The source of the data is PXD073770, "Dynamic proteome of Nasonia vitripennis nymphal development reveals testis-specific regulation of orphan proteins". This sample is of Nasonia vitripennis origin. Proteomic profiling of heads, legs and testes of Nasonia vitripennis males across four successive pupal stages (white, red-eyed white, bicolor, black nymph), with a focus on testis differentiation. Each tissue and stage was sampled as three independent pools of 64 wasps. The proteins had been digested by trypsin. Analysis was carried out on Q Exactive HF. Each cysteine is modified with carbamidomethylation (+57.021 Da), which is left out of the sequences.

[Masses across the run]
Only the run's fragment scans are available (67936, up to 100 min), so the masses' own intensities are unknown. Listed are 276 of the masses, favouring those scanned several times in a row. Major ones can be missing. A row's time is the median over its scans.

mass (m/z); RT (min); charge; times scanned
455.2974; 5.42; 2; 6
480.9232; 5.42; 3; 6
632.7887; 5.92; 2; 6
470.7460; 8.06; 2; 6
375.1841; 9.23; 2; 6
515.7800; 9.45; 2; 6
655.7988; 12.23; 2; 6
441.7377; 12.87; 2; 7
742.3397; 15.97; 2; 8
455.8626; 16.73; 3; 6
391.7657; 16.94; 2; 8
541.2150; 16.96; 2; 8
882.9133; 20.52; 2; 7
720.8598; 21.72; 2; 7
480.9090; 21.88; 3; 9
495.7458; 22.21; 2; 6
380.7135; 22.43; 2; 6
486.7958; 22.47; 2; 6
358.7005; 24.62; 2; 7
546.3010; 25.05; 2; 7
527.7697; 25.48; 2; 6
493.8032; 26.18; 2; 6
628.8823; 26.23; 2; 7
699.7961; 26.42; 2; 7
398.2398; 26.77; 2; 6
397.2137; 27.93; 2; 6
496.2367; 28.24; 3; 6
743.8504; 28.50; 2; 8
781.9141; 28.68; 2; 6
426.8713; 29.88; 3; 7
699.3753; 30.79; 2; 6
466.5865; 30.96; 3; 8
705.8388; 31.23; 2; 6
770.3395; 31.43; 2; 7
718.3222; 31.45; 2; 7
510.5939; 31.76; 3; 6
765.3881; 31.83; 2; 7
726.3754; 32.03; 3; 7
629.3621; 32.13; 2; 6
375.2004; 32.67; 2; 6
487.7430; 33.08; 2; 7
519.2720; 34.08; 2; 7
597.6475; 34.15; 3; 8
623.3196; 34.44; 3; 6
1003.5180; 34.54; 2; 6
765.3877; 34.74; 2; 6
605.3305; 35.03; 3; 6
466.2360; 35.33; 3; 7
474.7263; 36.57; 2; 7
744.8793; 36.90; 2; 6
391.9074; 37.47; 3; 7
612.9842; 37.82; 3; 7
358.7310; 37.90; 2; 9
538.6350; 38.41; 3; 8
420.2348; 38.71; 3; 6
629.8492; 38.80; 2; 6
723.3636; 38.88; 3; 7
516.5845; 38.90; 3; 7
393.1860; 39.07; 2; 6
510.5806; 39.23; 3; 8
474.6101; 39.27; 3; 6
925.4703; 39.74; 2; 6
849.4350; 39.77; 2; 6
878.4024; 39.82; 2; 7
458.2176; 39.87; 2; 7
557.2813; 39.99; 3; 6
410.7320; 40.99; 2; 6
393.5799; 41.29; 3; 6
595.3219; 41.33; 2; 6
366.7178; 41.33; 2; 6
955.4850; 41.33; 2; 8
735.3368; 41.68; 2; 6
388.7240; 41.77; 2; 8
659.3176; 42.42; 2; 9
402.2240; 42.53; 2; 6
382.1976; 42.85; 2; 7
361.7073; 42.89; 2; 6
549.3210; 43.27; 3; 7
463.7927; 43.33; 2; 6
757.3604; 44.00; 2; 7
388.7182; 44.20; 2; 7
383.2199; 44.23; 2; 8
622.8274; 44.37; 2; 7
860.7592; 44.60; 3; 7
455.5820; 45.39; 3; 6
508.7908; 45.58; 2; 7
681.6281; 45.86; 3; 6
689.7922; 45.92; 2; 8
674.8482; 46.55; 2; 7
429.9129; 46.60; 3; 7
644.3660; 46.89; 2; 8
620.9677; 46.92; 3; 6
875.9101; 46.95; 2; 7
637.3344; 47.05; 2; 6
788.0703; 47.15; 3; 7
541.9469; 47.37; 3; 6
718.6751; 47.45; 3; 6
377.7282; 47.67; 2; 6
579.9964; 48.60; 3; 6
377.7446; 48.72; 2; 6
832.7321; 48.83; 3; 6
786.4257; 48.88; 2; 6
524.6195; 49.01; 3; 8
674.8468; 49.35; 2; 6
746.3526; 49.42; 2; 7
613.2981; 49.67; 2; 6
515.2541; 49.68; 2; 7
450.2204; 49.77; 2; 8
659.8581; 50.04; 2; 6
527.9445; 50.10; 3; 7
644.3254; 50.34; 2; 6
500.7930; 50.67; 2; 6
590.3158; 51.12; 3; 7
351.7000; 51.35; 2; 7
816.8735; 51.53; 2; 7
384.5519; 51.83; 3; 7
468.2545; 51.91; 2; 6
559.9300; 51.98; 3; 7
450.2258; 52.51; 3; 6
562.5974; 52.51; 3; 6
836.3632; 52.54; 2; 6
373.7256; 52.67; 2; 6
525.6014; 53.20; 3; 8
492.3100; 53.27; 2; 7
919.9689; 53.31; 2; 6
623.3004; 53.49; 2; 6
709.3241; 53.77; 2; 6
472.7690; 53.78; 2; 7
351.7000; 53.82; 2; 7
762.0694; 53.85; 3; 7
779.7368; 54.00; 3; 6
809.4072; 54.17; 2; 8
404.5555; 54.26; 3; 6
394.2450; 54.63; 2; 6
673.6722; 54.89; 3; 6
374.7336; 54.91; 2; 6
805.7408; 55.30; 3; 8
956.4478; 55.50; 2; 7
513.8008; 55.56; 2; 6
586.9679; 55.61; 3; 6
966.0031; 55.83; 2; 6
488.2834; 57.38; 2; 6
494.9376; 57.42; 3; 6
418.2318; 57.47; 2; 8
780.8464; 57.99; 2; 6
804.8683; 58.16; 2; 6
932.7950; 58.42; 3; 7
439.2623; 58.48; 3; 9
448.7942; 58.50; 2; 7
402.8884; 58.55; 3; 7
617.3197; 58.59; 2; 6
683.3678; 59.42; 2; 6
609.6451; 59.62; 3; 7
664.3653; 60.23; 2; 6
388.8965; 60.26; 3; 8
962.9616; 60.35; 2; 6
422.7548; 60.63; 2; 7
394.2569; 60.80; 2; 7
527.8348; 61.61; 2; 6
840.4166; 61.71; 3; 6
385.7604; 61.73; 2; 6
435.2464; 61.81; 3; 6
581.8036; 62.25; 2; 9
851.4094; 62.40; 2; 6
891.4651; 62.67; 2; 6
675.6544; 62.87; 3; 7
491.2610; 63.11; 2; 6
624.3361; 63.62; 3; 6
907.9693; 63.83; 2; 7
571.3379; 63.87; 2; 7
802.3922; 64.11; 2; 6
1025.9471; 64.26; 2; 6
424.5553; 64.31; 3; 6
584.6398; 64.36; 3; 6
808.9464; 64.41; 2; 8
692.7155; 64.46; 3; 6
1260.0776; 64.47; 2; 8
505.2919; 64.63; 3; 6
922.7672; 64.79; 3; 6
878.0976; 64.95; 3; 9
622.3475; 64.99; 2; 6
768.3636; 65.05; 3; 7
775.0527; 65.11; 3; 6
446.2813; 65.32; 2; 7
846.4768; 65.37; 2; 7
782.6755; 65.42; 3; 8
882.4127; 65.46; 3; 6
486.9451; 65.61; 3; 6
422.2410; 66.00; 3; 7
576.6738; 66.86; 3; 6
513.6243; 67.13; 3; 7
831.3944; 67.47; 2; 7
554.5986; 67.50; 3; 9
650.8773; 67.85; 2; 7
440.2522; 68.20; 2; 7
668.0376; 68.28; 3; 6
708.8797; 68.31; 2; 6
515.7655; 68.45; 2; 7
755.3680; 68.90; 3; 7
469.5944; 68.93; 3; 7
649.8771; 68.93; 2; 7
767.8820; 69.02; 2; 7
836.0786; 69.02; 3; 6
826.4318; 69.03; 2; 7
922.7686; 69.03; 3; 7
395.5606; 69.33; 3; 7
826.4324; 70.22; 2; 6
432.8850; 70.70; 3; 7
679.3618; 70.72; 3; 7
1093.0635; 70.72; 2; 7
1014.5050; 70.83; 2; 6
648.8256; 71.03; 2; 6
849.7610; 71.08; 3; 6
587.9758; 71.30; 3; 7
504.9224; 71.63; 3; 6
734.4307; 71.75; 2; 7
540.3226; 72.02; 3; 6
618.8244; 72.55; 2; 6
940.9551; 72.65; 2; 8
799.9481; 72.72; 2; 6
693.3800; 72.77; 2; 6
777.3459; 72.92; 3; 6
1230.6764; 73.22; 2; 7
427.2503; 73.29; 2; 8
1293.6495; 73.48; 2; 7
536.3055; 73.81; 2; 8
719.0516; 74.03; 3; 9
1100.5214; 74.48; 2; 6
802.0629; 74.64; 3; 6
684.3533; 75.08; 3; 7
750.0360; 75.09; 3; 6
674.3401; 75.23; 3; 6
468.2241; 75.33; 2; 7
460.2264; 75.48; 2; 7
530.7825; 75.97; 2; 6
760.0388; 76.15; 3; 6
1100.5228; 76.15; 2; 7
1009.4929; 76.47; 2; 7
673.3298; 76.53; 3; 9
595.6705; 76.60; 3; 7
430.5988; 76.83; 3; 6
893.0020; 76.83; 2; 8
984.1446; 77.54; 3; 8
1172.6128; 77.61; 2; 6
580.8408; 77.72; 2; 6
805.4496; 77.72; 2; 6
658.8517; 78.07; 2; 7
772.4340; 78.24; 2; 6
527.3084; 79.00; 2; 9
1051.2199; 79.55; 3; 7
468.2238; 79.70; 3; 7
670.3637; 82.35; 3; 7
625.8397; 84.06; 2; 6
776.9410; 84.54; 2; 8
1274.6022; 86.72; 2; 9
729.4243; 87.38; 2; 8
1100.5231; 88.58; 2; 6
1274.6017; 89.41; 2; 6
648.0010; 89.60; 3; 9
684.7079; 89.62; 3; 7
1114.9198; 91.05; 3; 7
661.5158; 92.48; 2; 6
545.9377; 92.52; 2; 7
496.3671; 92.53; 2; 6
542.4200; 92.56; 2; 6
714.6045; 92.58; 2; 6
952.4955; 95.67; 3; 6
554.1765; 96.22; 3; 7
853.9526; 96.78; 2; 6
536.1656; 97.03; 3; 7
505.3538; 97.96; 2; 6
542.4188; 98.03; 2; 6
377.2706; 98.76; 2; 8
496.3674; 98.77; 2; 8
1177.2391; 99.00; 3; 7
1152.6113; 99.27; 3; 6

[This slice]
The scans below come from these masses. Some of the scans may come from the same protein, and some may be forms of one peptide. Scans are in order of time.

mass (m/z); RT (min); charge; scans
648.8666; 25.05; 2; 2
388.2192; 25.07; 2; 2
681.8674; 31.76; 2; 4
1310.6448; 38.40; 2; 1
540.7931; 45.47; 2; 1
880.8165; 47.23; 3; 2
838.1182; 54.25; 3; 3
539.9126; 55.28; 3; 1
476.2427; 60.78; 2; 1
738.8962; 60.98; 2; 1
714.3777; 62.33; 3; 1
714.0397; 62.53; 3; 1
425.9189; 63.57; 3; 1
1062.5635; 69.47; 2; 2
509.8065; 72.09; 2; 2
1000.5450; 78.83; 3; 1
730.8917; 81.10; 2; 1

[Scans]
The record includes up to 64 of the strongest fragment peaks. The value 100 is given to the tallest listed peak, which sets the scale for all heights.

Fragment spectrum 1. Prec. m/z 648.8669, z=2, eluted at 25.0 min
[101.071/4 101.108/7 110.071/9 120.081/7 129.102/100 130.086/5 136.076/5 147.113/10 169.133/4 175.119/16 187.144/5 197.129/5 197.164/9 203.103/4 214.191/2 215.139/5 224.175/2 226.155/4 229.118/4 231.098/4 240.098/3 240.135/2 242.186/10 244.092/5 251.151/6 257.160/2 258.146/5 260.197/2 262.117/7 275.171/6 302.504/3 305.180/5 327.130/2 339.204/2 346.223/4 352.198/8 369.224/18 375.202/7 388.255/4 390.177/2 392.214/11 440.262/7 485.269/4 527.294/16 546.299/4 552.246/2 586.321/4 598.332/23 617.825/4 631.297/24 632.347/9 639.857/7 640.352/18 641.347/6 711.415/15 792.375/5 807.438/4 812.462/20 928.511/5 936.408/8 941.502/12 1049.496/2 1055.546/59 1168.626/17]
Fragment assignments: a(1) (101.108) | y(1) (175.119) | int(TL-CO) (187.144) | int(TL-H2O) (197.129) | int(ET-CO) (203.103) | a(2) (214.191) | int(TL) (215.139) | b(2)-H2O (224.175) | int(ET) (231.098) | b(2) (242.186) | int(NE) (244.092) | b(3)-NH3 (339.204) | y(3)-NH3 (352.198) | y(3) (369.224) | y(4) (440.262) | b(4) (485.269) | y(5) (527.294) | b(5) (586.321) | y(6) (598.332) | parent-H2O(2+) (639.857) | parent-NH3(2+) (640.352) | y(7) (711.415) | y(8) (812.462) | b(9) (928.511) | y(9) (941.502) | y(10) (1055.546) | y(11) (1168.626)
Assignment: KINETLASAPPR
Confidence: 0.99
Protein: glycogenin glucosyltransferase (A0A7M7QBT3)

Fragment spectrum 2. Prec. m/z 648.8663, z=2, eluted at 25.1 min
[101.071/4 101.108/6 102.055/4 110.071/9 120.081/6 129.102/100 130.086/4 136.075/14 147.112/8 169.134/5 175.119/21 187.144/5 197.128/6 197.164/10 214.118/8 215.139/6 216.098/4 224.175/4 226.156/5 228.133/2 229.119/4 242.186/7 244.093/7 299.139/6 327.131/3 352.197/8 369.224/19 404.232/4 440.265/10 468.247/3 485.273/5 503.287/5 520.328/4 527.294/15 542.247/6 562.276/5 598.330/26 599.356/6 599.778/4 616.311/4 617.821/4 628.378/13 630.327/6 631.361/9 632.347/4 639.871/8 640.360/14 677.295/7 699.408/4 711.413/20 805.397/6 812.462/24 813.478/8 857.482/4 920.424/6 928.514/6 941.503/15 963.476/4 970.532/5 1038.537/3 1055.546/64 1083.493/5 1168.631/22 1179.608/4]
The same precursor as scan 1 and at about the same time. Recurring here: scan 1's y(4), y(5), y(6), y(7), y(8), y(9), y(10) and y(11).
Fragment assignments: a(1) (101.108) | imm. E (102.055) | y(1) (175.119) | int(TL-CO) (187.144) | int(TL-H2O) (197.128) | int(TL) (215.139) | int(NE-CO) (216.098) | b(2)-H2O (224.175) | int(IN) (228.133) | b(2) (242.186) | int(NE) (244.093) | y(3)-NH3 (352.197) | y(3) (369.224) | y(4) (440.265) | b(4)-NH3 (468.247) | b(4) (485.273) | y(5) (527.294) | y(6) (598.330) | parent-NH3(2+) (640.360) | b(6) (699.408) | y(7) (711.413) | y(8) (812.462) | b(8) (857.482) | b(9) (928.514) | y(9) (941.503) | y(10) (1055.546) | y(11) (1168.631)
Assignment: KINETLASAPPR
Confidence: 0.99
Protein: glycogenin glucosyltransferase (A0A7M7QBT3)

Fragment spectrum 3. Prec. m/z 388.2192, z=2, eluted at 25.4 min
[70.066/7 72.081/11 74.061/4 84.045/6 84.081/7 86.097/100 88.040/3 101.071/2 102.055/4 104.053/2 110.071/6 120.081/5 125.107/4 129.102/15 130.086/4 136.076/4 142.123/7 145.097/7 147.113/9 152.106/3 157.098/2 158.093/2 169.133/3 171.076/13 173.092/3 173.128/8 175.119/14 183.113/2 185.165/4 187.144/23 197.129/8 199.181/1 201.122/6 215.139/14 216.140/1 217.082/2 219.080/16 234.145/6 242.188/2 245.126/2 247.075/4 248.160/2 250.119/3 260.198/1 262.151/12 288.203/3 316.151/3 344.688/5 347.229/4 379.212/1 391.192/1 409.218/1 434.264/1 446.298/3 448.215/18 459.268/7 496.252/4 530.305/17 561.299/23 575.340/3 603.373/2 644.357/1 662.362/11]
Fragment assignments: imm. T (74.061) | imm. E-H2O (84.045) | imm. L/I (86.097) | imm. E (102.055) | y(1)-NH3 (158.093) | y(1) (175.119) | a(2) (187.144) | b(2)-H2O (197.129) | b(2) (215.139) | b(2) 13C (216.140) | int(ES) (217.082) | y(2)-NH3 (245.126) | y(2) (262.151) | parent-H2O(2+) (379.212) | y(3) (391.192) | y(4) (448.215) | y(5) (561.299)
Assignment: LTLGESR
Confidence: 0.98
Protein: glycogenin glucosyltransferase (A0A7M7QBT3)

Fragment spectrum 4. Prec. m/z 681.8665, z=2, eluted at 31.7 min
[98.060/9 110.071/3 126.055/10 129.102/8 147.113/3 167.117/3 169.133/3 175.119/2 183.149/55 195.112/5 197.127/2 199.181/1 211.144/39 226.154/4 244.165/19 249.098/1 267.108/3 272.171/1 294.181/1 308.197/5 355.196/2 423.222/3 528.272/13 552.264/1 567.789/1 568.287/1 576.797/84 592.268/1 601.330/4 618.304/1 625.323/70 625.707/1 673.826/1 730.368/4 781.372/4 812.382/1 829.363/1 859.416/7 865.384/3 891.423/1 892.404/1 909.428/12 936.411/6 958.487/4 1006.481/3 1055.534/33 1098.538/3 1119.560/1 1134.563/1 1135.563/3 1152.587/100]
Fragment assignments: y(1)-H2O (129.102) | y(1) (147.113) | int(PP-CO) (167.117) | int(PV-CO) (169.133) | a(2) (183.149) | int(PP) (195.112) | int(PV) (197.127) | b(2) (211.144) | y(2)-H2O (226.154) | y(2) (244.165) | int(PPV) (294.181) | b(3) (308.197) | y(3)-NH3 (355.196) | int(PPVE) (423.222) | y(9)(2+) (528.272) | int(PPVEE) (552.264) | y(10)-H2O(2+) (567.789) | y(10)-NH3(2+) (568.287) | y(10)(2+) (576.797) | y(5) (601.330) | y(11)(2+) (625.323) | y(6) (730.368) | y(7) (859.416) | y(8) (958.487) | y(9) (1055.534) | b(10) (1119.560) | y(10)-NH3 (1135.563) | y(10) (1152.587)
Assignment: LPPPVEETQQPK
Confidence: 0.99
Protein: glycogenin glucosyltransferase (A0A7M7QBT3)

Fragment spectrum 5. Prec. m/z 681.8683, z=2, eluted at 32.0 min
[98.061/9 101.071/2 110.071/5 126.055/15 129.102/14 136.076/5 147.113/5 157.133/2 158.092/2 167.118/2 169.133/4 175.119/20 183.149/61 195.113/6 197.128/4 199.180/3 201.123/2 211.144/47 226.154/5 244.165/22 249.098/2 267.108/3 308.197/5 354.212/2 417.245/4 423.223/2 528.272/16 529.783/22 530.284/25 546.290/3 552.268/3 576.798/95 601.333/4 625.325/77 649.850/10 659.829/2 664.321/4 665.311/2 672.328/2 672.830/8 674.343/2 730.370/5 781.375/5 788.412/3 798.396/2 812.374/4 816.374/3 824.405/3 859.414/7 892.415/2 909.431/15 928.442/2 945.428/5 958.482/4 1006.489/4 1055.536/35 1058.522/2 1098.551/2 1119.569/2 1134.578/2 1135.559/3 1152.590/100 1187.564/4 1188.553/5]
The same precursor as scan 4 and at about the same time. Recurring here: scan 4's y(6), y(7), y(8), y(9), y(9)(2+), y(10), y(10)(2+) and y(11)(2+).
Fragment assignments: imm. Q (101.071) | y(1)-H2O (129.102) | y(1) (147.113) | int(PP-CO) (167.118) | int(PV-CO) (169.133) | a(2) (183.149) | int(PP) (195.113) | int(PV) (197.128) | b(2) (211.144) | y(2)-H2O (226.154) | y(2) (244.165) | b(3) (308.197) | y(3)-H2O (354.212) | int(PPVE) (423.223) | y(9)(2+) (528.272) | int(PPVEE) (552.268) | y(10)(2+) (576.798) | y(5) (601.333) | y(11)(2+) (625.325) | y(6) (730.370) | y(7) (859.414) | y(8) (958.482) | y(9) (1055.536) | b(10) (1119.569) | y(10)-H2O (1134.578) | y(10)-NH3 (1135.559) | y(10) (1152.590)
Assignment: LPPPVEETQQPK
Confidence: 0.99
Protein: glycogenin glucosyltransferase (A0A7M7QBT3)
Further peaks fit a co-eluting peptide: STDNRLEELER, charge 2, m/z 681.34; its peaks: y(1) (175.119) | y(3) (417.245) | y(4) (546.290) | y(6) (788.412) | b(8) (945.428)

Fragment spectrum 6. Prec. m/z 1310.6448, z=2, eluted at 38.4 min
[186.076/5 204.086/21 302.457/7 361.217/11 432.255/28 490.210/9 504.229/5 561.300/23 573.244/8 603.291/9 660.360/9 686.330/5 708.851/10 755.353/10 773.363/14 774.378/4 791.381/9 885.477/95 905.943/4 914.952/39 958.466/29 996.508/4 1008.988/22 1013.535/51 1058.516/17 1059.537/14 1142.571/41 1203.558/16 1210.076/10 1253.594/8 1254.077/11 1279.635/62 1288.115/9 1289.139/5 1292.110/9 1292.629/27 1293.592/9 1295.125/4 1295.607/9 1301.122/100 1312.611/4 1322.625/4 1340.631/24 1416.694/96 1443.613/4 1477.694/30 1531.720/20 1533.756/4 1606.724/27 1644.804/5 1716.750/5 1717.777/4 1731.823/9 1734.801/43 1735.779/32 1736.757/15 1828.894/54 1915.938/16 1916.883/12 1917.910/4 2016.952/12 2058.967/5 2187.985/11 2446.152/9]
Fragment assignments: y(3) (361.217) | y(4) (432.255) | b(5) (504.229) | y(5) (561.300) | b(6) (603.291) | y(6) (660.360) | b(7)-H2O (686.330) | y(12)(2+) (708.851) | b(8)-H2O (773.363) | b(8) (791.381) | y(8) (885.477) | y(16)-H2O(2+) (905.943) | y(16)(2+) (914.952) | y(17)(2+) (958.466) | y(9)-NH3 (996.508) | y(18)(2+) (1008.988) | y(9) (1013.535) | y(19)(2+) (1058.516) | y(10) (1142.571) | b(12) (1203.558) | y(22)(2+) (1210.076) | y(23)(2+) (1253.594) | y(11) (1279.635) | parent-H2O(2+) (1301.122) | b(13)-H2O (1322.625) | b(13) (1340.631) | y(12) (1416.694) | b(14) (1477.694) | y(13) (1531.720) | b(15) (1606.724) | y(14) (1644.804) | b(16)-H2O (1716.750) | b(16)-NH3 (1717.777) | y(15) (1731.823) | b(16) (1734.801) | y(16) (1828.894) | y(17) (1915.938) | y(18) (2016.952) | b(19) (2058.967) | b(20) (2187.985)
Assignment: ISSSEVTSPSLDHHEQPQVEASVR selected as M+1
Confidence: 0.99
Protein: glycogenin glucosyltransferase (A0A7M7QBT3)

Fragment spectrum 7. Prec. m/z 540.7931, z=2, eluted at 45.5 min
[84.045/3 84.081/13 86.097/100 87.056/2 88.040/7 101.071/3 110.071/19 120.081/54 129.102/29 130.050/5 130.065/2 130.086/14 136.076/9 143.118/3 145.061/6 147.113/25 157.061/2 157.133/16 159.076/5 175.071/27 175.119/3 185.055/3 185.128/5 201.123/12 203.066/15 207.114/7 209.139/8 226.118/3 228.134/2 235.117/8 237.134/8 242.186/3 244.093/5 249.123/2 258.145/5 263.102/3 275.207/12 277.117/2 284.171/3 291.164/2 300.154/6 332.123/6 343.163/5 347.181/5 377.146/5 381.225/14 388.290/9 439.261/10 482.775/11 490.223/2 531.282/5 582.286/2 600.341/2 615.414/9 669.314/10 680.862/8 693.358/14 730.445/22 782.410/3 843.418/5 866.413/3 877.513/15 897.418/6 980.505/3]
Fragment assignments: imm. K-NH3 (84.081) | imm. L/I (86.097) | imm. N (87.056) | a(1) (88.040) | imm. F (120.081) | y(1)-H2O (129.102) | y(1)-NH3 (130.086) | y(1) (147.113) | a(2) (175.071) | b(2)-H2O (185.055) | b(2) (203.066) | int(NI) (228.134) | int(LK) (242.186) | int(FD) (263.102) | y(2) (275.207) | b(3)-H2O (332.123) | int(DNI) (343.163) | int(FDN) (377.146) | y(3) (388.290) | y(7)(2+) (439.261) | y(8)(2+) (482.775) | parent-H2O(2+) (531.282) | y(5) (615.414) | y(6) (730.445) | y(7) (877.513)
Assignment: DSFDNILKK selected as M+1
Confidence: 0.99
Protein: glycogenin glucosyltransferase (A0A7M7QBT3)

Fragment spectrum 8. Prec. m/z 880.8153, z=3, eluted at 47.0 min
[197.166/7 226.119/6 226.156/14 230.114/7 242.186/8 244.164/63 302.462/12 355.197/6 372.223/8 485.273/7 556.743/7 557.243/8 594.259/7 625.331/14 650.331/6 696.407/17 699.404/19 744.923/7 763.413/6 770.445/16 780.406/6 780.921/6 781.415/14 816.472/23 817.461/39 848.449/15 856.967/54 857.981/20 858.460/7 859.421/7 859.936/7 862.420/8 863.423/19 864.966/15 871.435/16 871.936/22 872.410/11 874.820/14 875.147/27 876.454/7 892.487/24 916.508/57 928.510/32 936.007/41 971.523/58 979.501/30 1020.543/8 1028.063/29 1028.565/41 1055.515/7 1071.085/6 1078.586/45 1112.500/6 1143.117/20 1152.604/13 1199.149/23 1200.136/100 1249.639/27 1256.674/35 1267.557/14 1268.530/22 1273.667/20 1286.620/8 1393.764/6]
Against scan 5, this peptide measures about 1277.70 Da heavier. Recurring here: that scan's y(2), y(7), y(10) and y(11)(2+).
Fragment assignments: int(QP) (226.119) | y(2)-H2O (226.156) | int(TQ) (230.114) | b(2) (242.186) | y(2) (244.164) | y(3)-NH3 (355.197) | y(3) (372.223) | b(4) (485.273) | y(11)(2+) (625.331) | b(13)(2+) (696.407) | b(6) (699.404) | b(14)(2+) (744.923) | b(7) (770.445) | y(15)-NH3(2+) (848.449) | y(15)(2+) (856.967) | y(7) (859.421) | parent-H2O(3+) (874.820) | parent-NH3(3+) (875.147) | y(16)(2+) (892.487) | b(9) (928.510) | y(17)(2+) (936.007) | y(18)(2+) (971.523) | b(19)(2+) (1020.543) | y(19)(2+) (1028.063) | y(19)(2+) 13C (1028.565) | b(20)(2+) (1071.085) | y(20)(2+) (1078.586) | y(21)(2+) (1143.117) | y(10) (1152.604) | b(22)(2+) (1199.149) | y(22)(2+) (1200.136) | y(11) (1249.639) | y(23)(2+) (1256.674)
Assignment: KINETLASAPPRLPPPVEETQQPK
Confidence: 0.99
Protein: glycogenin glucosyltransferase (A0A7M7QBT3)

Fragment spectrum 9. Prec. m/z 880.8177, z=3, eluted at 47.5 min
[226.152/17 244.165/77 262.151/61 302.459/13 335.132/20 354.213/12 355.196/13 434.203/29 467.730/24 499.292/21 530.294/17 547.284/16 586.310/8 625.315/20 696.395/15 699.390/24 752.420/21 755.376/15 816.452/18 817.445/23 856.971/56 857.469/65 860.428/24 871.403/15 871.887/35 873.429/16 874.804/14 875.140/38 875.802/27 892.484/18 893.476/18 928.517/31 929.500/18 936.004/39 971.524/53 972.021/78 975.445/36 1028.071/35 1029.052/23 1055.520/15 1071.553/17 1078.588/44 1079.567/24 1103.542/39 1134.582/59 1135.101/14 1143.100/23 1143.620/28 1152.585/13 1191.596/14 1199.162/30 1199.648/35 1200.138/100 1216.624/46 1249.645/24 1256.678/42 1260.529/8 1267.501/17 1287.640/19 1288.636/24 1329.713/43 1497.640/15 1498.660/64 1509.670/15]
Same precursor as scan 8. Recurring here: scan 8's y(16)(2+), y(17)(2+), y(18)(2+), y(19)(2+), y(20)(2+), y(21)(2+), y(22)(2+) and y(23)(2+).
Fragment assignments: y(2)-H2O (226.152) | y(2) (244.165) | y(3)-H2O (354.213) | y(3)-NH3 (355.196) | b(5) (586.310) | y(11)(2+) (625.315) | b(13)(2+) (696.395) | b(6) (699.390) | b(7)-H2O (752.420) | y(15)(2+) (856.971) | b(8) (857.469) | parent-H2O(3+) (874.804) | parent-NH3(3+) (875.140) | y(16)(2+) (892.484) | b(9) (928.517) | y(17)(2+) (936.004) | y(18)(2+) (971.524) | y(18)(2+) 13C (972.021) | y(19)(2+) (1028.071) | y(9) (1055.520) | y(20)(2+) (1078.588) | y(10)-H2O (1134.582) | b(21)(2+) (1135.101) | y(21)(2+) (1143.100) | y(10) (1152.585) | y(22)-NH3(2+) (1191.596) | b(22)(2+) (1199.162) | y(22)(2+) (1200.138) | y(11) (1249.645) | y(23)(2+) (1256.678)
Assignment: KINETLASAPPRLPPPVEETQQPK
Confidence: 0.99
Protein: glycogenin glucosyltransferase (A0A7M7QBT3)

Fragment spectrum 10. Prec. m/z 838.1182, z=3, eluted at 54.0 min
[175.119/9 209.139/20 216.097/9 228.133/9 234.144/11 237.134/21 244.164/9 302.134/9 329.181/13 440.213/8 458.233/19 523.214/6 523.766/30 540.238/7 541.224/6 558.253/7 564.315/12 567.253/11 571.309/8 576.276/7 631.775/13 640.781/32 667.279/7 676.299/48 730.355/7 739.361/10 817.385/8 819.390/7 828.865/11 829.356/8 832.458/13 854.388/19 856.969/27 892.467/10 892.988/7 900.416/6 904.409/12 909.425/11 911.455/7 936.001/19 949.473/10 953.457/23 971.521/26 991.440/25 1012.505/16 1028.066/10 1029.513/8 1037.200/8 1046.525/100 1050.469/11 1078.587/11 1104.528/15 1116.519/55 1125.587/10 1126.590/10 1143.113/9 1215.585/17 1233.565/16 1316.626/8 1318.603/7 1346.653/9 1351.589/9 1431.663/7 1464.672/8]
Relative to scan 8, this peptide measures about 128.09 Da lighter. Shared peaks include scan 8's y(2), y(15)(2+), y(17)(2+), y(18)(2+), y(19)(2+), y(20)(2+) and y(21)(2+). Shifted by that mass: scan 8's b(6) to 571.309 (b(5) here).
Fragment assignments: b(2) (228.133) | y(2) (244.164) | a(3) (329.181) | b(4)-H2O (440.213) | b(5) (571.309) | y(15)(2+) (856.969) | y(17)(2+) (936.001) | y(18)(2+) (971.521) | y(19)(2+) (1028.066) | y(20)(2+) (1078.587) | b(21)-NH3(2+) (1126.590) | y(21)(2+) (1143.113)
Assignment: INETLASAPPRLPPPVEETQQPK
Confidence: 0.90
Protein: glycogenin glucosyltransferase (A0A7M7QBT3)

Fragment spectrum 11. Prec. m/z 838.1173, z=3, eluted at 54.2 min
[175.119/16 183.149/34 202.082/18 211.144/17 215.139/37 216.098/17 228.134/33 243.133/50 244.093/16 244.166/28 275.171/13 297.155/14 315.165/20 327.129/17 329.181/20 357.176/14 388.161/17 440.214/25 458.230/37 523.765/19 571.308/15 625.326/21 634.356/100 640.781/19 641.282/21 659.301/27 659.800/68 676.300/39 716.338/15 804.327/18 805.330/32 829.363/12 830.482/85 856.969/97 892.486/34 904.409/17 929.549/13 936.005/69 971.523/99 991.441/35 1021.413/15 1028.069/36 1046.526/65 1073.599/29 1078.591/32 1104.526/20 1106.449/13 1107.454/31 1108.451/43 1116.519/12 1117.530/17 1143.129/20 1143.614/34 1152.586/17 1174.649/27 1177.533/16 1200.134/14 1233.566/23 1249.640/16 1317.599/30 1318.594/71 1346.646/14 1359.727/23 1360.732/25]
Same precursor as scan 10 and at about the same time. Shared peaks include that scan's b(2), b(5), y(2), y(15)(2+), y(17)(2+), y(18)(2+), y(19)(2+) and y(20)(2+).
Fragment assignments: b(2) (228.134) | y(2) (244.166) | a(3) (329.181) | b(3) (357.176) | b(4)-H2O (440.214) | b(4) (458.230) | b(5) (571.308) | y(11)(2+) (625.326) | y(15)(2+) (856.969) | y(16)(2+) (892.486) | y(17)(2+) (936.005) | y(18)(2+) (971.523) | y(19)(2+) (1028.069) | y(20)(2+) (1078.591) | y(10) (1152.586) | y(22)(2+) (1200.134) | y(11) (1249.640)
Assignment: INETLASAPPRLPPPVEETQQPK
Confidence: 0.99
Protein: glycogenin glucosyltransferase (A0A7M7QBT3)

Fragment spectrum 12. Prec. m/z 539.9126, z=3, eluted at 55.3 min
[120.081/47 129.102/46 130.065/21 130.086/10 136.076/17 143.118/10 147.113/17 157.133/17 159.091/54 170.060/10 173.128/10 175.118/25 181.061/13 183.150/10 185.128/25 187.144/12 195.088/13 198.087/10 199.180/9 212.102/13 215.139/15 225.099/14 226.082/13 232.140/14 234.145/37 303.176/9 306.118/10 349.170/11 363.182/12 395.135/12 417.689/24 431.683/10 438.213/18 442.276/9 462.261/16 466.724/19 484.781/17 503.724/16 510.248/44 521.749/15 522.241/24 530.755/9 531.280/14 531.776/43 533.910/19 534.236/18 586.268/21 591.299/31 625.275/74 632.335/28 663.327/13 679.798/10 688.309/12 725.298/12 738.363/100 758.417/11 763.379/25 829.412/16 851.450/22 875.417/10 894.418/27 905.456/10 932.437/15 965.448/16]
Fragment assignments: imm. F (120.081) | imm. W (159.091) | y(1) (175.118) | int(GH) (195.088) | b(2)-H2O (225.099) | b(2)-NH3 (226.082) | y(2) (232.140) | y(3) (363.182) | b(7)-H2O(2+) (431.683) | y(7)(2+) (438.213) | y(8)(2+) (466.724) | y(4) (510.248) | y(9)-H2O(2+) (521.749) | y(9)-NH3(2+) (522.241) | y(9)(2+) (530.755) | parent-H2O(3+) (533.910) | parent-NH3(3+) (534.236) | y(10)-H2O(2+) (586.268) | y(5) (625.275) | y(11)-NH3(2+) (679.798) | y(11)(2+) (688.309) | b(6)-H2O (725.298) | y(6) (738.363) | y(7) (875.417) | y(8) (932.437)
Assignment: QNWEQGHIDFMGR
Confidence: 0.99
Protein: glycogenin glucosyltransferase (A0A7M7QBT3)
Further peaks fit a co-eluting peptide: IAMMTLDAGR, charge 2, m/z 539.77; its peaks: b(2) (185.128) | y(3) (303.176) | y(6) (632.335) | y(7) (763.379) | y(8) (894.418) | y(9) (965.448)

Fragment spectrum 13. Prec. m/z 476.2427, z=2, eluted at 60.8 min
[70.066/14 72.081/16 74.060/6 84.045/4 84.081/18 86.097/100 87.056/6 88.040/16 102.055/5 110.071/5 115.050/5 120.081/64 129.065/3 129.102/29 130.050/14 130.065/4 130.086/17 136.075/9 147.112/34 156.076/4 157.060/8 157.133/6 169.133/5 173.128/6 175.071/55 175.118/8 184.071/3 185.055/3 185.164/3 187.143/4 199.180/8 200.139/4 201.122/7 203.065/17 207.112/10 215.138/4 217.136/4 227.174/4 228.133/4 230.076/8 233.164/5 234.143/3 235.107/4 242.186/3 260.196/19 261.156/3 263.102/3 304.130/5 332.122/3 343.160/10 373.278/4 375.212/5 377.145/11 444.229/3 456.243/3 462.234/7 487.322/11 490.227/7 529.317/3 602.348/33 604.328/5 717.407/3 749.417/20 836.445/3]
Fragment assignments: imm. K-NH3 (84.081) | imm. L/I (86.097) | imm. N (87.056) | a(1) (88.040) | imm. F (120.081) | y(1)-H2O (129.102) | y(1)-NH3 (130.086) | y(1) (147.112) | a(2) (175.071) | b(2)-H2O (185.055) | int(IL-CO) (199.180) | int(NI-CO) (200.139) | b(2) (203.065) | int(SF-CO) (207.112) | int(IL) (227.174) | int(NI) (228.133) | int(DN) (230.076) | int(SF) (235.107) | y(2)-H2O (242.186) | y(2) (260.196) | int(FD) (263.102) | b(3)-H2O (332.122) | int(DNI) (343.160) | y(3) (373.278) | y(6)(2+) (375.212) | int(FDN) (377.145) | int(DNIL) (456.243) | y(4) (487.322) | int(FDNI) (490.227) | y(5) (602.348) | y(6) (749.417) | y(7) (836.445)
Assignment: DSFDNILK
Confidence: 0.99
Protein: glycogenin glucosyltransferase (A0A7M7QBT3)

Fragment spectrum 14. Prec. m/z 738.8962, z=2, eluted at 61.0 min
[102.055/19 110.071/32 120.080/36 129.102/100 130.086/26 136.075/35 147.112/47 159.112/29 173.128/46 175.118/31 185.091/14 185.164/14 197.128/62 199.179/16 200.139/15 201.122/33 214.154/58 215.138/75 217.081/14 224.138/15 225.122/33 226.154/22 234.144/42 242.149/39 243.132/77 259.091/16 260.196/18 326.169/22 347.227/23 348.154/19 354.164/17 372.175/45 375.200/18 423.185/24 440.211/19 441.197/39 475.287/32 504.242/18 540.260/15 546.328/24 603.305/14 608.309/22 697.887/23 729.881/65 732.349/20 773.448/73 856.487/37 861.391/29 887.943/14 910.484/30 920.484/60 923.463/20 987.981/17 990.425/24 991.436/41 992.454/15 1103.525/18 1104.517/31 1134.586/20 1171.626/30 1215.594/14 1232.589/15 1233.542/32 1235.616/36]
Fragment assignments: y(1)-H2O (129.102) | y(1)-NH3 (130.086) | y(1) (147.112) | a(2) (214.154) | b(2)-H2O (224.138) | b(2)-NH3 (225.122) | y(2) (234.144) | b(2) (242.149) | b(3)-NH3 (326.169) | y(3) (347.227) | b(4)-H2O (440.211) | b(4)-NH3 (441.197) | y(5) (475.287) | b(5)-NH3 (540.260) | y(6) (546.328) | parent-H2O(2+) (729.881) | y(9) (773.448) | y(10)-CH4SO (856.487) | y(10) (920.484) | y(12) (1134.586) | y(13)-CH4SO (1171.626) | y(13) (1235.616)
Assignment: QLTDVM[Oxidation]GGLAGALSK
Confidence: 0.90
Protein: glycogenin glucosyltransferase (A0A7M7QBT3)
Further peaks fit a co-eluting peptide: IEELEEEVEAER, charge 2, m/z 737.85; its peaks: y(1) (175.118) | b(2) (243.132) | b(3) (372.175) | y(3) (375.200) | y(4) (504.242) | y(5) (603.305) | y(6) (732.349) | y(7) (861.391) | y(9) (1103.525)

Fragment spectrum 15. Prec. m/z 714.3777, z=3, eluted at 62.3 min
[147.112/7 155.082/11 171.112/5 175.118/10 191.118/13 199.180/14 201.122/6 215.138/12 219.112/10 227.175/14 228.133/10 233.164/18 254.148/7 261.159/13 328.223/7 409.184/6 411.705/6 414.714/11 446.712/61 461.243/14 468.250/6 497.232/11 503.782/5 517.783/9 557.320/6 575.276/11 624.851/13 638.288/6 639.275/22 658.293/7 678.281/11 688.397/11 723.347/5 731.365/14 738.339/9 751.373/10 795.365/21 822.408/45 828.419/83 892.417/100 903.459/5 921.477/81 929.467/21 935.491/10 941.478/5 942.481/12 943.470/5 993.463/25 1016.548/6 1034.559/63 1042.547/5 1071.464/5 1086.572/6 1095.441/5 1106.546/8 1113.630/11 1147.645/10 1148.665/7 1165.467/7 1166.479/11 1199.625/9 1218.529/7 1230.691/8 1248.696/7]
Fragment assignments: int(PG) (155.082) | int(AV) (171.112) | y(1) (175.118) | int(LI-CO) (199.180) | int(VT) (201.122) | int(IT) (215.138) | int(LI) (227.175) | int(PGV) (254.148) | int(LIT) (328.223) | y(3) (409.184) | b(8)(2+) (411.705) | y(8)-CH4SO(2+) (414.714) | y(8)(2+) (446.712) | b(9)(2+) (461.243) | y(9)(2+) (497.232) | b(10)(2+) (517.783) | y(5)-CH4SO (575.276) | b(12)(2+) (624.851) | b(6) (638.288) | y(5) (639.275) | y(7)-CH4SO (731.365) | y(6) (738.339) | b(7) (751.373) | y(7) (795.365) | b(8) (822.408) | y(8)-CH4SO (828.419) | y(8) (892.417) | b(9)-H2O (903.459) | b(9) (921.477) | y(9)-CH4SO (929.467) | y(9) (993.463) | b(10)-H2O (1016.548) | b(10) (1034.559) | y(10)-CH4SO (1042.547) | y(10) (1106.546) | b(11) (1147.645) | b(12)-H2O (1230.691) | b(12) (1248.696)
Assignment: VGTQHDLAVLITPGVTESM[Oxidation]R selected as M+1
Confidence: 0.99
Protein: glycogenin glucosyltransferase (A0A7M7QBT3)

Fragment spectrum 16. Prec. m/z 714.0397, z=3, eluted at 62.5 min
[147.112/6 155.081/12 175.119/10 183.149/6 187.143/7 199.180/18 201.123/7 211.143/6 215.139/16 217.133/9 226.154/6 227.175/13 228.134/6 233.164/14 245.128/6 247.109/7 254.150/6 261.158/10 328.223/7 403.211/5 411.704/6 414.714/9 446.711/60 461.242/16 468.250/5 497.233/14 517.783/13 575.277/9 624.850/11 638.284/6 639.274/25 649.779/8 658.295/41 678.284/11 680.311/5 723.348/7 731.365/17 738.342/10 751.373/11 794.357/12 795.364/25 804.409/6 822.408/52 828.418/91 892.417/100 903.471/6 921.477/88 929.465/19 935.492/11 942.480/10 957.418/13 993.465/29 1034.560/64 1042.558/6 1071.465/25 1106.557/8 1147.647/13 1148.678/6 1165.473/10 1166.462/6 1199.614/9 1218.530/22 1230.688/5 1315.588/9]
Fragment assignments: int(PG) (155.081) | y(1) (175.119) | int(IT-CO) (187.143) | int(LI-CO) (199.180) | int(VT) (201.123) | int(IT) (215.139) | int(LI) (227.175) | int(PGV) (254.150) | int(LIT) (328.223) | b(8)(2+) (411.704) | y(8)-CH4SO(2+) (414.714) | y(8)(2+) (446.711) | b(9)(2+) (461.242) | y(9)(2+) (497.233) | b(10)(2+) (517.783) | y(5)-CH4SO (575.277) | b(12)(2+) (624.850) | b(6) (638.284) | y(5) (639.274) | y(7)-CH4SO (731.365) | y(6) (738.342) | b(7) (751.373) | y(7) (795.364) | b(8) (822.408) | y(8)-CH4SO (828.418) | y(8) (892.417) | b(9)-H2O (903.471) | b(9) (921.477) | y(9)-CH4SO (929.465) | y(9) (993.465) | b(10) (1034.560) | y(10) (1106.557) | b(11) (1147.647) | b(12)-H2O (1230.688)
Assignment: VGTQHDLAVLITPGVTESM[Oxidation]R
Confidence: 0.99
Protein: glycogenin glucosyltransferase (A0A7M7QBT3)

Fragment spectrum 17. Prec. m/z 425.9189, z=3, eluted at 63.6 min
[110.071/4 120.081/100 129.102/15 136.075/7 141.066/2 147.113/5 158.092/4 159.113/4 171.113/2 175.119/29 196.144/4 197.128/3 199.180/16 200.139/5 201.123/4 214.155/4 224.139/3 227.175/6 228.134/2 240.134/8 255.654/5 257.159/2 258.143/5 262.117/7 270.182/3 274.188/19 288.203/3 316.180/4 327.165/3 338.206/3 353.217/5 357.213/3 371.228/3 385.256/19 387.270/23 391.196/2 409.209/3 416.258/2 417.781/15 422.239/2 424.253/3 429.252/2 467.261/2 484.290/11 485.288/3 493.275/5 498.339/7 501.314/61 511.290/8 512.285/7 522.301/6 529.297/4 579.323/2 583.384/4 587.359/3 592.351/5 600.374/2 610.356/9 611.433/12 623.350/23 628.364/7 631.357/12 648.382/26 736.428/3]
Fragment assignments: imm. F (120.081) | y(1)-NH3 (158.092) | y(1) (175.119) | int(NL-CO) (200.139) | int(NL) (228.134) | b(2)-H2O (240.134) | y(2)-NH3 (257.159) | b(2) (258.143) | int(FN) (262.117) | y(2) (274.188) | y(5)-NH3(2+) (316.180) | b(3)-H2O (353.217) | b(3) (371.228) | y(3) (387.270) | b(4)-H2O (424.253) | y(4)-NH3 (484.290) | b(9)-NH3(2+) (493.275) | y(4) (501.314) | b(5)-H2O (511.290) | b(5) (529.297) | a(6) (600.374) | b(6)-H2O (610.356) | b(6) (628.364) | y(5)-NH3 (631.357) | y(5) (648.382)
Assignment: EKLASVFNLVR
Confidence: 0.99
Protein: glycogenin glucosyltransferase (A0A7M7QBT3)

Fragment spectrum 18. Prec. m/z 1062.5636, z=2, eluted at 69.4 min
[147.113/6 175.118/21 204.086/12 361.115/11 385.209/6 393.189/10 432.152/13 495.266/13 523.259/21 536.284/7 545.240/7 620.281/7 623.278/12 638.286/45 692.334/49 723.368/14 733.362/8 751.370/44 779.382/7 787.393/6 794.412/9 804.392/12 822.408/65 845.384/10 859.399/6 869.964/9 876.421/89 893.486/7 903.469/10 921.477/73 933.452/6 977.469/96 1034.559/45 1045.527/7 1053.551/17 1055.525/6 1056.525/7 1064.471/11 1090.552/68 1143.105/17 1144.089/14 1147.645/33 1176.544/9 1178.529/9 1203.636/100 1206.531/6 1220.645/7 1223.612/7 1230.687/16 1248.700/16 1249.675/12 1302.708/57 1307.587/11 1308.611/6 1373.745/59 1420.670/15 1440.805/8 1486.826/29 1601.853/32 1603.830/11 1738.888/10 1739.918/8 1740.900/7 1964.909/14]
Compared with scan 16, this peptide measures about 15.98 Da lighter. The peaks in common include that scan's b(6), b(7), b(8), b(9), b(10), b(11) and y(1). Moved by the same mass: that scan's y(5) to 623.278, y(8) to 876.421, y(9) to 977.469, y(10) to 1090.552.
Fragment assignments: y(1) (175.118) | y(3) (393.189) | a(5) (495.266) | b(5) (523.259) | b(6)-H2O (620.281) | y(5) (623.278) | b(6) (638.286) | b(7)-H2O (733.362) | b(7) (751.370) | a(8) (794.412) | b(8)-H2O (804.392) | b(8) (822.408) | y(8)-NH3 (859.399) | y(16)(2+) (869.964) | y(8) (876.421) | a(9) (893.486) | b(9)-H2O (903.469) | b(9) (921.477) | y(9) (977.469) | b(10) (1034.559) | parent-H2O(2+) (1053.551) | y(10) (1090.552) | b(11) (1147.645) | y(11) (1203.636) | b(12)-H2O (1230.687) | b(12) (1248.700) | y(12) (1302.708) | y(13) (1373.745) | y(14) (1486.826) | y(15) (1601.853)
Assignment: VGTQHDLAVLITPGVTESMR
Confidence: 0.99
Protein: glycogenin glucosyltransferase (A0A7M7QBT3)

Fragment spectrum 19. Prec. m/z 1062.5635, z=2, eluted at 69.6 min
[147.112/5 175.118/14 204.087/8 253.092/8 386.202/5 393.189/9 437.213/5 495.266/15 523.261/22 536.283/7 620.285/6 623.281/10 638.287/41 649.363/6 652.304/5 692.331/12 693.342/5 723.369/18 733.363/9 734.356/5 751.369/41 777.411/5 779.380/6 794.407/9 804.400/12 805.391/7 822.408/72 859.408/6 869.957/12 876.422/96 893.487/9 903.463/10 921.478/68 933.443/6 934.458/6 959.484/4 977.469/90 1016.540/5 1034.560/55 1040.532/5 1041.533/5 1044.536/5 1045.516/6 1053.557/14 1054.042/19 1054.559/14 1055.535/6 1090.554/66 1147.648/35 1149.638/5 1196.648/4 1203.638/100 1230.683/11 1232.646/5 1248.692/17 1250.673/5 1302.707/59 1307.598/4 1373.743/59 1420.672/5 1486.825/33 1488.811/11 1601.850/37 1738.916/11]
The same precursor as scan 18 and at about the same time. Shared peaks include that scan's y(9), y(10), y(11), y(12), y(13), y(14), y(15) and y(16)(2+).
Fragment assignments: y(1) (175.118) | int(HD) (253.092) | b(4) (386.202) | y(3) (393.189) | int(HDLA) (437.213) | a(5) (495.266) | b(5) (523.261) | y(5) (623.281) | b(6) (638.287) | b(7)-H2O (733.363) | b(7) (751.369) | b(8)-H2O (804.400) | b(8) (822.408) | y(16)(2+) (869.957) | y(8) (876.422) | a(9) (893.487) | b(9)-H2O (903.463) | b(9) (921.478) | y(9) (977.469) | b(10)-H2O (1016.540) | b(10) (1034.560) | parent-H2O(2+) (1053.557) | parent-NH3(2+) (1054.042) | y(10) (1090.554) | b(11) (1147.648) | y(11) (1203.638) | b(12)-H2O (1230.683) | b(12) (1248.692) | y(12) (1302.707) | y(13) (1373.743) | y(14) (1486.825) | y(15) (1601.850) | y(16) (1738.916)
Assignment: VGTQHDLAVLITPGVTESMR
Confidence: 0.99
Protein: glycogenin glucosyltransferase (A0A7M7QBT3)

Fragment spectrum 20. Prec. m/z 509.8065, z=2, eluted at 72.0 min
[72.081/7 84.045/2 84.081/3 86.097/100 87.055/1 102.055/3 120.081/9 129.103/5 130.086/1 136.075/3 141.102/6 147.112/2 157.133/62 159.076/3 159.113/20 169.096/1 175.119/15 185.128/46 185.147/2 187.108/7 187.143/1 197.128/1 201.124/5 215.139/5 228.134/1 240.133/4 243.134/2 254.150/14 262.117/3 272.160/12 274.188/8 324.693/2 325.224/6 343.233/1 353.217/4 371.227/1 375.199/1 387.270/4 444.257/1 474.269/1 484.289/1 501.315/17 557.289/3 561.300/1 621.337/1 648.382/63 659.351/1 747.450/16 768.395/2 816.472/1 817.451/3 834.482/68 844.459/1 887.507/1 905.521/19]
Compared with scan 17, this peptide measures about 257.14 Da lighter. The peaks in common include scan 17's y(1), y(2), y(3), y(4) and y(5). Moved by the same mass: scan 17's b(5) to 272.160 (b(3) here), b(6) to 371.227 (b(4) here).
Fragment assignments: imm. V (72.081) | imm. L/I (86.097) | imm. N (87.055) | imm. F (120.081) | a(2) (157.133) | int(AS) (159.076) | int(SV-CO) (159.113) | int(SV-H2O) (169.096) | y(1) (175.119) | b(2) (185.128) | int(SV) (187.108) | int(NL) (228.134) | b(3)-H2O (254.150) | int(FN) (262.117) | b(3) (272.160) | y(2) (274.188) | y(5)(2+) (324.693) | a(4) (343.233) | b(4)-H2O (353.217) | b(4) (371.227) | int(FNL) (375.199) | y(3) (387.270) | y(8)-H2O(2+) (444.257) | int(VFNL) (474.269) | y(4)-NH3 (484.289) | y(4) (501.315) | y(5) (648.382) | y(6) (747.450) | y(7)-H2O (816.472) | y(7)-NH3 (817.451) | y(7) (834.482) | y(8)-H2O (887.507) | y(8) (905.521)
Assignment: LASVFNLVR
Confidence: 0.99
Protein: glycogenin glucosyltransferase (A0A7M7QBT3)

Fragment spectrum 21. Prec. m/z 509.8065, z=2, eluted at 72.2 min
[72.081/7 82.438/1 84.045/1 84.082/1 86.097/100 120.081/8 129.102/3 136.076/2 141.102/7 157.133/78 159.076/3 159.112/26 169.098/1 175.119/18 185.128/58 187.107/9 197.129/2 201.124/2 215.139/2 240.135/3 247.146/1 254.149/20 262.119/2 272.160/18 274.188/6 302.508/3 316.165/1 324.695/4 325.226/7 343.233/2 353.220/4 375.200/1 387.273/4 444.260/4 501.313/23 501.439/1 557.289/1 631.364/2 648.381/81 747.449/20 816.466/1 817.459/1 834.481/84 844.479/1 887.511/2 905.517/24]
Same precursor as scan 20 and at about the same time. The peaks in common include that scan's y(2), y(3), y(4), y(5), y(5)(2+), y(6), y(7) and y(8).
Fragment assignments: imm. V (72.081) | imm. L/I (86.097) | imm. F (120.081) | a(2) (157.133) | int(AS) (159.076) | int(SV-CO) (159.112) | int(SV-H2O) (169.098) | y(1) (175.119) | b(2) (185.128) | int(SV) (187.107) | b(3)-H2O (254.149) | int(FN) (262.119) | b(3) (272.160) | y(2) (274.188) | y(5)(2+) (324.695) | b(4)-H2O (353.220) | int(FNL) (375.200) | y(3) (387.273) | y(8)-H2O(2+) (444.260) | y(4) (501.313) | y(5) (648.381) | y(6) (747.449) | y(7)-H2O (816.466) | y(7)-NH3 (817.459) | y(7) (834.481) | y(8)-H2O (887.511) | y(8) (905.517)
Assignment: LASVFNLVR
Confidence: 0.99
Protein: glycogenin glucosyltransferase (A0A7M7QBT3)

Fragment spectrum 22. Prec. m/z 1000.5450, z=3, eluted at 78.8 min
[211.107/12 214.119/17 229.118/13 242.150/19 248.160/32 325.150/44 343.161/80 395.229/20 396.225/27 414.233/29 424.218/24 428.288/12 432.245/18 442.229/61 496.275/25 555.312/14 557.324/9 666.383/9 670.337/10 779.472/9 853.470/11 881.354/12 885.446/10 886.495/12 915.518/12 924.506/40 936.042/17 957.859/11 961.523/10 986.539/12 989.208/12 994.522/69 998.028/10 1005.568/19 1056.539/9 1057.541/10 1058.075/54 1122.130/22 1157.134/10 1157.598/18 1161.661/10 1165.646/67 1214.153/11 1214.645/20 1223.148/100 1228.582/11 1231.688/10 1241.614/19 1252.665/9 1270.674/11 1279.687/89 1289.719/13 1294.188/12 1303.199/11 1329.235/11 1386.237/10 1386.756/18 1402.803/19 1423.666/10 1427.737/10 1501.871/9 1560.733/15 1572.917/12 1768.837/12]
Fragment assignments: b(2)-H2O (211.107) | int(VN) (214.119) | b(2) (229.118) | int(LQ) (242.150) | y(2) (248.160) | b(3)-H2O (325.150) | b(3) (343.161) | y(3) (395.229) | a(4) (414.233) | b(4)-H2O (424.218) | b(4) (442.229) | y(4) (496.275) | b(5) (555.312) | y(6) (666.383) | b(6) (670.337) | y(7) (779.472) | y(25)(3+) (924.506) | y(17)(2+) (936.042) | parent-H2O(3+) (994.522) | b(18)(2+) (998.028) | y(9) (1005.568) | y(19)(2+) (1058.075) | y(20)(2+) (1122.130) | y(21)-NH3(2+) (1157.134) | y(10) (1161.661) | y(21)(2+) (1165.646) | y(22)-H2O(2+) (1214.153) | y(22)-NH3(2+) (1214.645) | y(22)(2+) (1223.148) | b(23)(2+) (1252.665) | y(23)-H2O(2+) (1270.674) | y(23)(2+) (1279.687) | y(11) (1289.719) | b(24)-H2O(2+) (1294.188) | b(24)(2+) (1303.199) | y(24)(2+) (1329.235) | y(25)(2+) (1386.237) | y(12) (1402.803) | y(13) (1501.871) | y(14) (1572.917)
Assignment: EVNVLDSKDEANLAVLQRPELGITFTK
Confidence: 0.90
Protein: glycogenin glucosyltransferase (A0A7M7QBT3)

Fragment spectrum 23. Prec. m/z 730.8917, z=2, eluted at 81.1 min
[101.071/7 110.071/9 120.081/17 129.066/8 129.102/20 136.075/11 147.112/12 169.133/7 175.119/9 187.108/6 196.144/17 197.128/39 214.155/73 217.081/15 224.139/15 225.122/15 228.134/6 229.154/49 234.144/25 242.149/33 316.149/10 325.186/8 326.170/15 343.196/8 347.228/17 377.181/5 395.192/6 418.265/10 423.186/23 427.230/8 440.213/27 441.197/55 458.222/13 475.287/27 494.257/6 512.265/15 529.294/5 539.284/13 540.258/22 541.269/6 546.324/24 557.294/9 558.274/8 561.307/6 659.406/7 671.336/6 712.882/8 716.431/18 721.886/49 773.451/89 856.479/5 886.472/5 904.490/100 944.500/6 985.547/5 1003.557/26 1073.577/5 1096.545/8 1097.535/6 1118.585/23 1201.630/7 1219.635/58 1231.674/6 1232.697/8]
Compared with scan 14, this peptide measures about 16.01 Da lighter. Shared peaks include scan 14's b(2), y(1), y(2), y(3), y(5), y(6) and y(9). Moved by the same mass: scan 14's y(10) to 904.490, y(12) to 1118.585.
Fragment assignments: a(1) (101.071) | int(AG) (129.066) | y(1)-H2O (129.102) | y(1) (147.112) | a(2) (214.155) | int(TD) (217.081) | b(2)-H2O (224.139) | b(2)-NH3 (225.122) | int(GGL) (228.134) | y(2) (234.144) | b(2) (242.149) | int(TDV) (316.149) | b(3)-H2O (325.186) | b(3)-NH3 (326.170) | b(3) (343.196) | y(3) (347.228) | y(4) (418.265) | b(4)-H2O (440.213) | b(4)-NH3 (441.197) | b(4) (458.222) | y(5) (475.287) | y(6)-NH3 (529.294) | b(5)-H2O (539.284) | y(6) (546.324) | b(5) (557.294) | y(7) (659.406) | y(8) (716.431) | parent-H2O(2+) (721.886) | y(9) (773.451) | y(10)-H2O (886.472) | y(10) (904.490) | y(11)-H2O (985.547) | y(11) (1003.557) | b(12)-H2O (1096.545) | b(12)-NH3 (1097.535) | y(12) (1118.585) | y(13)-H2O (1201.630) | y(13) (1219.635)
Assignment: QLTDVMGGLAGALSK
Confidence: 0.99
Protein: glycogenin glucosyltransferase (A0A7M7QBT3)

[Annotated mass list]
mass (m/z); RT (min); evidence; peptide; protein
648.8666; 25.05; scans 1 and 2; KINETLASAPPR; glycogenin glucosyltransferase (A0A7M7QBT3)
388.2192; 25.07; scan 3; LTLGESR; glycogenin glucosyltransferase (A0A7M7QBT3)
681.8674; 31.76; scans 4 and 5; LPPPVEETQQPK; glycogenin glucosyltransferase (A0A7M7QBT3)
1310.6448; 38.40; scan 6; ISSSEVTSPSLDHHEQPQVEASVR selected as M+1; glycogenin glucosyltransferase (A0A7M7QBT3)
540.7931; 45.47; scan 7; DSFDNILKK selected as M+1; glycogenin glucosyltransferase (A0A7M7QBT3)
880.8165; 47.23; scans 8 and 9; KINETLASAPPRLPPPVEETQQPK; glycogenin glucosyltransferase (A0A7M7QBT3)
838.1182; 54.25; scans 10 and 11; INETLASAPPRLPPPVEETQQPK; glycogenin glucosyltransferase (A0A7M7QBT3)
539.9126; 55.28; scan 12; QNWEQGHIDFMGR; glycogenin glucosyltransferase (A0A7M7QBT3)
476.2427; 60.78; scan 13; DSFDNILK; glycogenin glucosyltransferase (A0A7M7QBT3)
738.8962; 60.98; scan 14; QLTDVM[Oxidation]GGLAGALSK; glycogenin glucosyltransferase (A0A7M7QBT3)
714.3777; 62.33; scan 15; VGTQHDLAVLITPGVTESM[Oxidation]R selected as M+1; glycogenin glucosyltransferase (A0A7M7QBT3)
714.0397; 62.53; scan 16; VGTQHDLAVLITPGVTESM[Oxidation]R; glycogenin glucosyltransferase (A0A7M7QBT3)
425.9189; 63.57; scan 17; EKLASVFNLVR; glycogenin glucosyltransferase (A0A7M7QBT3)
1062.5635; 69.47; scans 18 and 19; VGTQHDLAVLITPGVTESMR; glycogenin glucosyltransferase (A0A7M7QBT3)
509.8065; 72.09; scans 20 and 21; LASVFNLVR; glycogenin glucosyltransferase (A0A7M7QBT3)
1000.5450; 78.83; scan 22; EVNVLDSKDEANLAVLQRPELGITFTK; glycogenin glucosyltransferase (A0A7M7QBT3)
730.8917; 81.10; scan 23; QLTDVMGGLAGALSK; glycogenin glucosyltransferase (A0A7M7QBT3)

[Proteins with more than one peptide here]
- Scans 1, 2, 3, 4, 5, 6, 7, 8, 9, 10, 11, 12, 13, 14, 15, 16, 17, 18, 19, 20, 21, 22 and 23: 14 peptides of glycogenin glucosyltransferase (A0A7M7QBT3). These scans cover residues 67-124, 296-317, 331-375 and 415-438 of its 891 residues.